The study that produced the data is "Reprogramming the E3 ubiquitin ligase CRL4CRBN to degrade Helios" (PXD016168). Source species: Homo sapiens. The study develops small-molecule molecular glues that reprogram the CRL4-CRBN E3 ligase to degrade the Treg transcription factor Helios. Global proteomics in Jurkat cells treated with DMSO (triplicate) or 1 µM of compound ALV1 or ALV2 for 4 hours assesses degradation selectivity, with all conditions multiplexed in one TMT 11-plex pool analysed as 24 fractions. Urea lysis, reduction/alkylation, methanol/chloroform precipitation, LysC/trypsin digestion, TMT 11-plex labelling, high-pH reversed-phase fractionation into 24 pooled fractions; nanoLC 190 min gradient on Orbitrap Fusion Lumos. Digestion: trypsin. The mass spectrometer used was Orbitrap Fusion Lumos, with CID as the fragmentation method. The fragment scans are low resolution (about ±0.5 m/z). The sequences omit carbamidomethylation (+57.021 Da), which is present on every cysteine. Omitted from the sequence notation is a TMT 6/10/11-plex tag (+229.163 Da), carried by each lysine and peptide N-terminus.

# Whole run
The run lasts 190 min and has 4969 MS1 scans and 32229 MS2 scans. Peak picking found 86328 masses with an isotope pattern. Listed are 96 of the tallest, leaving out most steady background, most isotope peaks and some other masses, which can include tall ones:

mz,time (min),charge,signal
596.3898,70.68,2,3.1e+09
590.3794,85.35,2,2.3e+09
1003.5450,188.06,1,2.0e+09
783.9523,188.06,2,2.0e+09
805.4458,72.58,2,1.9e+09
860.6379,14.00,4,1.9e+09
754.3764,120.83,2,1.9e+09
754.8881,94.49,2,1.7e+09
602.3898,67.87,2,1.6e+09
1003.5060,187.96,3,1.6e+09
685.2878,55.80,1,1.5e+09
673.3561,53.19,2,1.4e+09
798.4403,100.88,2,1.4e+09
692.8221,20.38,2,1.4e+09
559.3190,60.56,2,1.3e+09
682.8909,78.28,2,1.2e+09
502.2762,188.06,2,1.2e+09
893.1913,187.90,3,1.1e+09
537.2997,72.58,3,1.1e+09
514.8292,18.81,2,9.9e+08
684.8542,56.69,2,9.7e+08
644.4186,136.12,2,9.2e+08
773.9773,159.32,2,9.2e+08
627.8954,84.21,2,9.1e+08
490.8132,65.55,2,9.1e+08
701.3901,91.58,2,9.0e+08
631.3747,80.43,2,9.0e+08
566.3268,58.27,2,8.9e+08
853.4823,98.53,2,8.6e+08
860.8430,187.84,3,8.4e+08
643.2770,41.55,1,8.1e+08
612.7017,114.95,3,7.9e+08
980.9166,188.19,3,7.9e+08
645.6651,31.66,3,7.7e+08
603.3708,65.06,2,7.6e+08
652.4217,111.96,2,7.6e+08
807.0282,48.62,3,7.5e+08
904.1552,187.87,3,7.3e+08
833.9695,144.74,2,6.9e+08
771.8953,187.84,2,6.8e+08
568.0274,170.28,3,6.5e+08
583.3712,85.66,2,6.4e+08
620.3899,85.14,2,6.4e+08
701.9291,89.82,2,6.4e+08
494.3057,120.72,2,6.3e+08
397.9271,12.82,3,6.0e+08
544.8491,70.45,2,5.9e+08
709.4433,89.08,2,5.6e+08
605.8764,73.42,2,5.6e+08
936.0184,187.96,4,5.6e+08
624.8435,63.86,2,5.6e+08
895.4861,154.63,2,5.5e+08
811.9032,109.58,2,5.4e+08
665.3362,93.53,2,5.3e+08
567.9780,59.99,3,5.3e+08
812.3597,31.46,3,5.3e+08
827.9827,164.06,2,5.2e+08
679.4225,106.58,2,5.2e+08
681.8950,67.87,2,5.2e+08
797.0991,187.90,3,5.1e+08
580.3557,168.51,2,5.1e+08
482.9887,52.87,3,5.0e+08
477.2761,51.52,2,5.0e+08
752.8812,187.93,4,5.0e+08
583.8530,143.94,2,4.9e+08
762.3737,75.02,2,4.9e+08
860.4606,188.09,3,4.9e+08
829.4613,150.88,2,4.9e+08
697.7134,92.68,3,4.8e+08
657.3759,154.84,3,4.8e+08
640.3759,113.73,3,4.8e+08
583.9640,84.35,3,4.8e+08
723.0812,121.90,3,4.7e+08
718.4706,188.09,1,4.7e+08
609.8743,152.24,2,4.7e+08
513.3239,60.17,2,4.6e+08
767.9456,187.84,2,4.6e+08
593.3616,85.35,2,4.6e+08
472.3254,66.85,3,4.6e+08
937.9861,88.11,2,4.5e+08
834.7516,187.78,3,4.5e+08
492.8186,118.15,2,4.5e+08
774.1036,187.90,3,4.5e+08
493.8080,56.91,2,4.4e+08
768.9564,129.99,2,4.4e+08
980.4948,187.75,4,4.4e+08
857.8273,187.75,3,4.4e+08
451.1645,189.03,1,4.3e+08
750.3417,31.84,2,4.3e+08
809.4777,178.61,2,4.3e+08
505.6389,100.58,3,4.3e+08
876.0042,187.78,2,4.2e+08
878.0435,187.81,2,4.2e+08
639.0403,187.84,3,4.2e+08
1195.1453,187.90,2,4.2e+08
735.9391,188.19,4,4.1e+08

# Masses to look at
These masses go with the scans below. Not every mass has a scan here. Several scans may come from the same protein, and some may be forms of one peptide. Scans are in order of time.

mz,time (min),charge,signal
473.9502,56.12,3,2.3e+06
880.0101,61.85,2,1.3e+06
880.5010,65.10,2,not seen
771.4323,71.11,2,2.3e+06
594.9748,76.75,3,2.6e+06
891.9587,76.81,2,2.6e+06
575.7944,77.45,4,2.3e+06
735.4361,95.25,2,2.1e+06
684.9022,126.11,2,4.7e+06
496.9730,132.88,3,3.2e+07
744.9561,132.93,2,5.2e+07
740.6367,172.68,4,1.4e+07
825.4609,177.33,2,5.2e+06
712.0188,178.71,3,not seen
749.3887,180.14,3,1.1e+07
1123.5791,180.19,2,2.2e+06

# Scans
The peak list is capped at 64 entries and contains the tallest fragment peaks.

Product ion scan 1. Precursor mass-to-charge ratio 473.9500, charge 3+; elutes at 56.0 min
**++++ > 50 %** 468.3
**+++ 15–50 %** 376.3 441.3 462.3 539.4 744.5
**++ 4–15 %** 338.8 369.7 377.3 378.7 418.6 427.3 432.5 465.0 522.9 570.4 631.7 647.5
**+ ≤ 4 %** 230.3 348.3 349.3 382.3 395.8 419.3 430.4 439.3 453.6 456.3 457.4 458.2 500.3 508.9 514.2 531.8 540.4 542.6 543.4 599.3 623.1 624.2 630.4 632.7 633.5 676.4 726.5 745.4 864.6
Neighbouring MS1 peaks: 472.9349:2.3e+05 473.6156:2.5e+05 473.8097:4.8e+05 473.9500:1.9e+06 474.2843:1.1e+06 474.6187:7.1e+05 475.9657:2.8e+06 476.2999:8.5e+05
Putative peptide: ISLSNHYK, 99%
Protein: Oxysterol-binding protein-related protein 11 (OSBPL11, Q9BXB4)
Interpreted peaks: precursor-H2O³⁺ (468.3), y2 (539.4), y1 (376.3), b6²⁺ (441.3), b5 (744.5), y3²⁺ (338.8), b7²⁺ (522.9), y1+i (377.3), b4 (630.4), b3 (543.4), y2+i (540.4), b5-H2O (726.5), b5+i (745.4), y4²⁺ (395.8), y3 (676.4)

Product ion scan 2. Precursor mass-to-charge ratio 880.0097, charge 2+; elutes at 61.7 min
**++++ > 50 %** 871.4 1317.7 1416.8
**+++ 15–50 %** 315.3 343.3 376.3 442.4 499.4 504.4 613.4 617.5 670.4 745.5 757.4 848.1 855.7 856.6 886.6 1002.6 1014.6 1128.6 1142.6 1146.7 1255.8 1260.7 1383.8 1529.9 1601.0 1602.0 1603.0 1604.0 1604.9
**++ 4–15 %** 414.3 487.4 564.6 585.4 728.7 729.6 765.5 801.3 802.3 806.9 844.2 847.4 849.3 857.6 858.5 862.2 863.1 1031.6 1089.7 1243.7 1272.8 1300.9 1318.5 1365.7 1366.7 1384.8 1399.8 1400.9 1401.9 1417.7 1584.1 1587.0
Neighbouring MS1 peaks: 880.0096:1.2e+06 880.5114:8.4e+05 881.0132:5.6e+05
Putative peptide: IVGNGSEQQLQK, 99%
Protein: Rab GTPase-activating protein 1 (RABGAP1, Q9Y3P9)
Interpreted peaks: precursor-H2O²⁺ (871.4), y11 (1416.8), y10 (1317.7), b11 (1383.8), y8 (1146.7), y3 (617.5), b1 (343.3), b2 (442.4), y1 (376.3), y2 (504.4), b9 (1142.6), b10 (1255.8), b4 (613.4), y9 (1260.7), a1 (315.3), y4 (745.5), b6 (757.4), y5-H2O (855.7), y6 (1002.6), b8 (1014.6), b7 (886.6), b3 (499.4), b5 (670.4), y8-H2O (1128.6), y7 (1089.7), y11-NH3 (1399.8), y11+i (1417.7), y9-NH3 (1243.7), y2-NH3 (487.4), a2 (414.3), b11+i (1384.8), b11-NH3 (1366.7), a4 (585.4), y11-NH3+i (1400.9), a6 (729.6), b11-H2O (1365.7)

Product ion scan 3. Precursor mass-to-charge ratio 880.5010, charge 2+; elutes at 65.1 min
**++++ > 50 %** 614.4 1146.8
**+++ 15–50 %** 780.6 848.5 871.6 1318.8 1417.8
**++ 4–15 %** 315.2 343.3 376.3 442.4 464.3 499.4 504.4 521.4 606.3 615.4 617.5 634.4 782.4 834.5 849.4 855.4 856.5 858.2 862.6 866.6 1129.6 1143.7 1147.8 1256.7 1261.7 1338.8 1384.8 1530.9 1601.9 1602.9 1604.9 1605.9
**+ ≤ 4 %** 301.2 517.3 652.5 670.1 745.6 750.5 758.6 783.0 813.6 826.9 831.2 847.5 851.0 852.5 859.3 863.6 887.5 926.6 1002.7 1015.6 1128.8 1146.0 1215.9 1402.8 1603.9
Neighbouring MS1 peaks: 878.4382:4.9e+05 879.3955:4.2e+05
Relative to scan 2, the neutral mass is about 0.98 Da heavier. Recurring here: that scan's b2, b3, y1, y2, y3, y4, y6 and y8.
Putative peptide: IVGN(deam)GSEQQLQK, 99%
Protein: Rab GTPase-activating protein 1 (RABGAP1, Q9Y3P9)
Interpreted peaks: y8 (1146.8), b4 (614.4), y11 (1417.8), y10 (1318.8), precursor-H2O²⁺ (871.6), b1 (343.3), y5-H2O (855.4), y9 (1261.7), b11 (1384.8), y1 (376.3), b10 (1256.7), y2 (504.4), b2 (442.4), y3 (617.5), b9 (1143.7), b3 (499.4), y8+i (1147.8), y8-NH3 (1129.6), a1 (315.2), b4+i (615.4), y6 (1002.7), y4 (745.6), b8 (1015.6), b7 (887.5), y8-H2O (1128.8), b6 (758.6)

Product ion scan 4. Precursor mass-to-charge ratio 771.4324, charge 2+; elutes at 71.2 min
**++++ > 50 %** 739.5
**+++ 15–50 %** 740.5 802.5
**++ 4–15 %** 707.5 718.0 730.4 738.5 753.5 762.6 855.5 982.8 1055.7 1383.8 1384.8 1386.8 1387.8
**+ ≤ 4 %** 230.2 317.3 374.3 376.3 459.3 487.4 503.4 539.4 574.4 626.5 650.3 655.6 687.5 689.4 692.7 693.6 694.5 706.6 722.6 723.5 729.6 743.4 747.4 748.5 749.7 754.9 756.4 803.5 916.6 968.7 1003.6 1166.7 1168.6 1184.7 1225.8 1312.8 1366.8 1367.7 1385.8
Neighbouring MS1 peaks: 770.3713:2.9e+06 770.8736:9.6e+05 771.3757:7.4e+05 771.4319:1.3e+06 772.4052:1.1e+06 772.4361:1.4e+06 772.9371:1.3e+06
Putative peptide: SGISLDNSYK, 99%
Protein: Caspase-3 (CASP3, P42574)
Interpreted peaks: y4 (740.5), b6 (802.5), precursor-H2O²⁺ (762.6), y7 (1055.7), y5 (855.5), b3 (487.4), y1 (376.3), a3 (459.3), b4 (574.4), y3 (626.5), y9 (1225.8), b7 (916.6), b5 (687.5), y2 (539.4), b2 (374.3), b9 (1166.7), b8 (1003.6), b6+i (803.5), b1 (317.3)

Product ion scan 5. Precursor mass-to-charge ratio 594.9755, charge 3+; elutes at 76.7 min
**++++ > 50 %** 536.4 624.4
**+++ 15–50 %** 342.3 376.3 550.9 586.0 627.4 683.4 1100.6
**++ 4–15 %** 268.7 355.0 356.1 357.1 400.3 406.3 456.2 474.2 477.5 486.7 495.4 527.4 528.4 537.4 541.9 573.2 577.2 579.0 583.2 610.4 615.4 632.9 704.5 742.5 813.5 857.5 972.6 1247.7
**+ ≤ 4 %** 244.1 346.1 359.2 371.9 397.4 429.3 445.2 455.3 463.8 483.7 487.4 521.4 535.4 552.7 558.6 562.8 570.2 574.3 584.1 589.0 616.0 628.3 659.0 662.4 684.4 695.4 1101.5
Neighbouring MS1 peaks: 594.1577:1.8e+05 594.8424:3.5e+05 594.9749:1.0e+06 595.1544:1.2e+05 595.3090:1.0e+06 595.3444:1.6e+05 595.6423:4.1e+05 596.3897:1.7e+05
Putative peptide: AVQVDDDQFCK, 99%
Protein: Suppressor of IKBKE 1 (SIKE1, Q9BRV8)
Interpreted peaks: b9²⁺ (624.4), y2 (536.4), y1 (376.3), y3 (683.4), y3²⁺ (342.3), b8 (1100.6), b8²⁺ (550.9), b4 (627.4), b7²⁺ (486.7), b9-H2O²⁺ (615.4), b3 (528.4), b10²⁺ (704.5), b5 (742.5), y2²⁺ (268.7), b6 (857.5), b8-H2O²⁺ (541.9), y2+i (537.4), y4²⁺ (406.3), b7 (972.6), b2 (400.3), b4-NH3 (610.4), b9 (1247.7), y7²⁺ (579.0), y6²⁺ (521.4), y3+i (684.4), b8+i (1101.5), y5²⁺ (463.8), b10-H2O²⁺ (695.4), b6²⁺ (429.3), b5²⁺ (371.9)

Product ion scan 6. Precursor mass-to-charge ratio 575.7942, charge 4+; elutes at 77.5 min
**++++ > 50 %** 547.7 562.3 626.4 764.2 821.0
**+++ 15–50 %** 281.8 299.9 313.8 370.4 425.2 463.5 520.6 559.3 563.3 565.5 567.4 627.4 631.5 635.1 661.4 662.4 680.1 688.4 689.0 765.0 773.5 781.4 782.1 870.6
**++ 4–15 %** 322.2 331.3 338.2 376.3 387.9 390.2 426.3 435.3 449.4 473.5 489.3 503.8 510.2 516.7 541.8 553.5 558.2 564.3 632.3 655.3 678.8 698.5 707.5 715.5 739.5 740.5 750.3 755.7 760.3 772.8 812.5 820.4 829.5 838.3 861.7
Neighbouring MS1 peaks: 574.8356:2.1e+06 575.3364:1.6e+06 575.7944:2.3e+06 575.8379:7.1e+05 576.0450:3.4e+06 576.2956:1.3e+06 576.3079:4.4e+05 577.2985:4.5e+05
Putative peptide: CVHIWNTQSGNLVHSYR, 99%
Protein: F-box-like/WD repeat-containing protein TBL1X (TBL1X, O60907)
Interpreted peaks: y4 (562.3), b11²⁺ (764.2), b3 (626.4), b3²⁺ (313.8), y4+i (563.3), b6²⁺ (520.6), y5 (661.4), b4²⁺ (370.4), y3 (425.2), b8²⁺ (635.1), y12²⁺ (688.4), y11²⁺ (631.5), y4²⁺ (281.8), y13²⁺ (781.4), b5²⁺ (463.5), y5+i (662.4), b3+i (627.4), b12²⁺ (820.4), b4 (739.5), b2 (489.3), y9²⁺ (516.7), y14²⁺ (838.3), y3+i (426.3), b4+i (740.5), y8²⁺ (473.5), b1 (390.2), y2 (338.2)

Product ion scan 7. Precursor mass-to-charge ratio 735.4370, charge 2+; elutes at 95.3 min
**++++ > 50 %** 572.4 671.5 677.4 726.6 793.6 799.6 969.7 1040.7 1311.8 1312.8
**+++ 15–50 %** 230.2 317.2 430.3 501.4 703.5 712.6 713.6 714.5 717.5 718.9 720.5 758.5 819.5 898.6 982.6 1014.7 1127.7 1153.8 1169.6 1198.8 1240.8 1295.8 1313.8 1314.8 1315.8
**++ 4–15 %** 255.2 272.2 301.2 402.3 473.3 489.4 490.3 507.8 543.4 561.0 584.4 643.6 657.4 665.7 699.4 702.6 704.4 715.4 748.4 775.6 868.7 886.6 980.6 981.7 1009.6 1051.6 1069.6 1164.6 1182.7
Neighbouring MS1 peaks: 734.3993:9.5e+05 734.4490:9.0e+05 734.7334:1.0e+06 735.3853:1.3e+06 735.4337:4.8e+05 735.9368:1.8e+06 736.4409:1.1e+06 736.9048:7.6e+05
Putative peptide: SLAAVSQQLAPR, 99%
Protein: Talin-1 (TLN1, Q9Y490)
Interpreted peaks: precursor-H2O²⁺ (726.6), y10 (1040.7), b5 (671.5), b4 (572.4), y7 (799.6), y9 (969.7), b10 (1198.8), b3 (501.4), y8 (898.6), b2 (430.3), y11 (1153.8), b9 (1127.7), b1 (317.2), b11 (1295.8), y6 (712.6), b8 (1014.7), b6 (758.5), b7 (886.6), y2-NH3 (255.2), a5 (643.6), y5 (584.4), a2 (402.3), a3 (473.3), y2 (272.2), b7-H2O (868.7)

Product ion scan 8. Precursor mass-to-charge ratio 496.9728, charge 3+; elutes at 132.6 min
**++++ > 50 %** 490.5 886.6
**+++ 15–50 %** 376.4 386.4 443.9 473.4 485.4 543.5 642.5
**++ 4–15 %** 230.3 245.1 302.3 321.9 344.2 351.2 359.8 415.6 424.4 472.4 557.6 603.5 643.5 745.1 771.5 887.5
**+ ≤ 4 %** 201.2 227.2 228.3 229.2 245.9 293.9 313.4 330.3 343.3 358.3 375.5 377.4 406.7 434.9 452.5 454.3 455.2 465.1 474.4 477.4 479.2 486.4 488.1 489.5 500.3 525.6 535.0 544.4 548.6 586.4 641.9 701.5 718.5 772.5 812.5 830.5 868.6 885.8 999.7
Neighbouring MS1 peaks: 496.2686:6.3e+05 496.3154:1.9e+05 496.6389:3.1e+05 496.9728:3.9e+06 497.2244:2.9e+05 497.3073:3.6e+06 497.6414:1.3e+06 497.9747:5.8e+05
Putative peptide: RVTGWGNLK, 85% / RVTGWGLNK, 5%
The peaks leave doubt about the order of one residue pair.
Protein: Prothrombin (F2, P00734)
Interpreted peaks (best match): b6 (886.6), y1 (376.4), b6²⁺ (443.9), y8-H2O²⁺ (543.5), b2 (485.4), b1 (386.4), y2²⁺ (245.1), b8²⁺ (557.6), b6+i (887.5), b5²⁺ (415.6), y3²⁺ (302.3), y3 (603.5), y2-NH3 (472.4), b4-H2O²⁺ (313.4), y6²⁺ (452.5), y2 (489.5), y1+i (377.4), b2+i (486.4)

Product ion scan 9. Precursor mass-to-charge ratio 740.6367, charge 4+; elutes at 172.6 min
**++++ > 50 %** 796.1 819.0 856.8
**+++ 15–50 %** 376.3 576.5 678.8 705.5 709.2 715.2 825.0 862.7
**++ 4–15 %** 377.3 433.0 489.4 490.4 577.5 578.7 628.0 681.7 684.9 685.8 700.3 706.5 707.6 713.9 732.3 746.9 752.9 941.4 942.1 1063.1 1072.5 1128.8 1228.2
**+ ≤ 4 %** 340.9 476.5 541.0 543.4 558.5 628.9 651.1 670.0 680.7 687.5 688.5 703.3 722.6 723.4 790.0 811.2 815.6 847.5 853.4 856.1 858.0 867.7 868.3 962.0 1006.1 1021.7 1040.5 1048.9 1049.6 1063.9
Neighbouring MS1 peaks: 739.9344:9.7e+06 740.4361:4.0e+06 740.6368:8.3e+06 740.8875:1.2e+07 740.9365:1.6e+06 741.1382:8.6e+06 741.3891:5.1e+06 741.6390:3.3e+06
Putative peptide: EAIHALSSSEDGGHIFCTLESLK, 99%
Protein: Telomere length regulation protein TEL2 homolog (TELO2, Q9Y4R8)
Interpreted peaks: y12²⁺ (796.1), y1 (376.3), y4 (705.5), y3 (576.5), y2 (489.4), y4+i (706.5), y3+i (577.5), b10²⁺ or b16³⁺ (628.0), y1+i (377.3), b12²⁺ (713.9), y2+i (490.4), y3-H2O (558.5), y4-H2O (687.5), y13²⁺ (853.4), b15²⁺ (867.7), b3 (543.4)

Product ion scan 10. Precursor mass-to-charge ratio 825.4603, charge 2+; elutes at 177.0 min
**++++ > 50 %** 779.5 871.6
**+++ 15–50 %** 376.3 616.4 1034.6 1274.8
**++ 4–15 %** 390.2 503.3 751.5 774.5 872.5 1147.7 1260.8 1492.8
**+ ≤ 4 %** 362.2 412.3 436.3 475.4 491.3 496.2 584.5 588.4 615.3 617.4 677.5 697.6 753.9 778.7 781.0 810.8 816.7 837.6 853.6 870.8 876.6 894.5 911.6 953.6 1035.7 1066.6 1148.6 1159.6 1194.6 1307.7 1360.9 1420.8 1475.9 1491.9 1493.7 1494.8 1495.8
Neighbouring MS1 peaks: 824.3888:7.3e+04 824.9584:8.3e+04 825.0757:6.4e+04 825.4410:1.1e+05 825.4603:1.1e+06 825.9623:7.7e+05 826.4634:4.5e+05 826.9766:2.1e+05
Putative peptide: CLLYPPWDK, 99%
Protein: Prothrombin (F2, P00734)
Interpreted peaks: y5 (871.6), b4 (779.5), b3 (616.4), y6 (1034.6), y1 (376.3), b8 (1274.8), b2 (503.3), y7 (1147.7), y4 (774.5), b1 (390.2), a4 (751.5), y8 (1260.8), y5+i (872.5), y3 (677.5), a3 (588.4), a2 (475.4), y2 (491.3), y5-H2O (853.6), b5 (876.6), a1 (362.2), y6+i (1035.7), b3+i (617.4), y7+i (1148.6)

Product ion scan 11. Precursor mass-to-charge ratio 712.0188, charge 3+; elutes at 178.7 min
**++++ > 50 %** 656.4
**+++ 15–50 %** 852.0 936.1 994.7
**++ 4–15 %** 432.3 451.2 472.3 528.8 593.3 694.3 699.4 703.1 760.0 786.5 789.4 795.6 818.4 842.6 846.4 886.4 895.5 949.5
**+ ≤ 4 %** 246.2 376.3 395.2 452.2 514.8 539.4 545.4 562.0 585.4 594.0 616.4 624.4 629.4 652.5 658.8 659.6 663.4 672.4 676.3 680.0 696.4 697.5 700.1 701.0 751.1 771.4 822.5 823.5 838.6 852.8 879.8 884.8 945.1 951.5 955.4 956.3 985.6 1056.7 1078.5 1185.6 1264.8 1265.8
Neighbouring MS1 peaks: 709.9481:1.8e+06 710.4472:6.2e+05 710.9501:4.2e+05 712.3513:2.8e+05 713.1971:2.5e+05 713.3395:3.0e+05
Putative peptide: AQEACGPLEMDSALSVVQ, 90%
Protein: Talin-1 (TLN1, Q9Y490)
Interpreted peaks: b16-H2O²⁺ (936.1), b17²⁺ (994.7), b14²⁺ (852.0), b13-H2O²⁺ (786.5), b9²⁺ (593.3), y9 (949.5), b13²⁺ (795.6), b15²⁺ (895.5), b15-H2O²⁺ (886.4), b12²⁺ (760.0), b6 (846.4), y4 (432.3), b5 (789.4), y8 (818.4), y5 (545.4), b4 (629.4), y2 (246.2), b16²⁺ (945.1), b10²⁺ (658.8), b17-H2O²⁺ (985.6), b5-H2O (771.4), y6 (616.4), b9 (1185.6), y10 (1078.5)

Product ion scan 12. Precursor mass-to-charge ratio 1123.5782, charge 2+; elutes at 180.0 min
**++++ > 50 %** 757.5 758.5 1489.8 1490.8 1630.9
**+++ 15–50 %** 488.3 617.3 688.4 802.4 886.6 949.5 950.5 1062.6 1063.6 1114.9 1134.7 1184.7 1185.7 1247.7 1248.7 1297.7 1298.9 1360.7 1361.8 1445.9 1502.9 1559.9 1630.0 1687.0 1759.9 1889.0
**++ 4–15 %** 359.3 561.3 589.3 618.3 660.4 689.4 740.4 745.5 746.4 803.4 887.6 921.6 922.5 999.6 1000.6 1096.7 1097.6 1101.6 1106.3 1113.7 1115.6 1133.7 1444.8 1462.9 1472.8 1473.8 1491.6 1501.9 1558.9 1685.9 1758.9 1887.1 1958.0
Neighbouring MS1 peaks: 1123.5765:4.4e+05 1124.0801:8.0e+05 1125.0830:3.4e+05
Putative peptide: EEEAGGFIANLEPVSLADR, 99%
Protein: Exosome complex component RRP4 (EXOSC2, Q13868)
Interpreted peaks: y7 (757.5), b12 (1489.8), y7+i (758.5), b7 (949.5), y11 (1184.7), b8 (1062.6), b7+i (950.5), b3 (617.3), b4 (688.4), y8 (886.6), b11 (1360.7), b10 (1247.7), b6 (802.4), b2 (488.3), precursor-H2O²⁺ (1114.9), y16 (1630.0), y12 (1297.7), b9 (1133.7), b5 (745.5), y15 (1558.9), b3+i (618.3), y8+i (887.6), b4+i (689.4), b6+i (803.4), y9 (999.6), y13 (1444.8), y14 (1501.9), y10 (1113.7), b12-NH3 (1472.8), a7 (921.6), a3 (589.3), b5+i (746.4), b12-NH3+i (1473.8), b14 (1685.9), y10-NH3 (1096.7), b9-H2O (1115.6), y7-NH3 (740.4), b1 (359.3), y5 (561.3), y17 (1758.9)

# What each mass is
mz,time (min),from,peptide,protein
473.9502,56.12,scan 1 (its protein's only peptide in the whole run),ISLSNHYK,OSBPL11 (rests on one peptide)
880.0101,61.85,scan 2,IVGNGSEQQLQK,RABGAP1
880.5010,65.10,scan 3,IVGN(deam)GSEQQLQK,RABGAP1
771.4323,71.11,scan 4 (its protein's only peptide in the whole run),SGISLDNSYK,CASP3 (rests on one peptide)
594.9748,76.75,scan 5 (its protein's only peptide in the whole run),AVQVDDDQFCK,SIKE1 (rests on one peptide)
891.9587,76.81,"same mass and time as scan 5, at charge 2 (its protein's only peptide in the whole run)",AVQVDDDQFCK,SIKE1 (rests on one peptide)
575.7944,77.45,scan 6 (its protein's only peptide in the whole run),CVHIWNTQSGNLVHSYR,TBL1X (rests on one peptide)
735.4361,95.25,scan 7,SLAAVSQQLAPR,TLN1
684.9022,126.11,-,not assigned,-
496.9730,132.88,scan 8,RVTGWGNLK,F2
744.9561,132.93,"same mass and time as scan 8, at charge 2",RVTGWGNLK,F2
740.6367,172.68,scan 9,EAIHALSSSEDGGHIFCTLESLK,TELO2
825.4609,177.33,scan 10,CLLYPPWDK,F2
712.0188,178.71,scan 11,AQEACGPLEMDSALSVVQ,TLN1
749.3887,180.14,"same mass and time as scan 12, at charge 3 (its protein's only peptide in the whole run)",EEEAGGFIANLEPVSLADR,EXOSC2 (rests on one peptide)
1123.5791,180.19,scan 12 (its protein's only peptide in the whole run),EEEAGGFIANLEPVSLADR,EXOSC2 (rests on one peptide)

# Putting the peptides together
- Scans 7 and 11: 2 peptides of Talin-1 (TLN1, Q9Y490). These scans cover residues 1041-1058 and 1679-1690 of its 2541 residues.
- Scans 8 and 10: 2 peptides of Prothrombin (F2, P00734). These scans cover residues 407-415 and 500-508 of its 622 residues.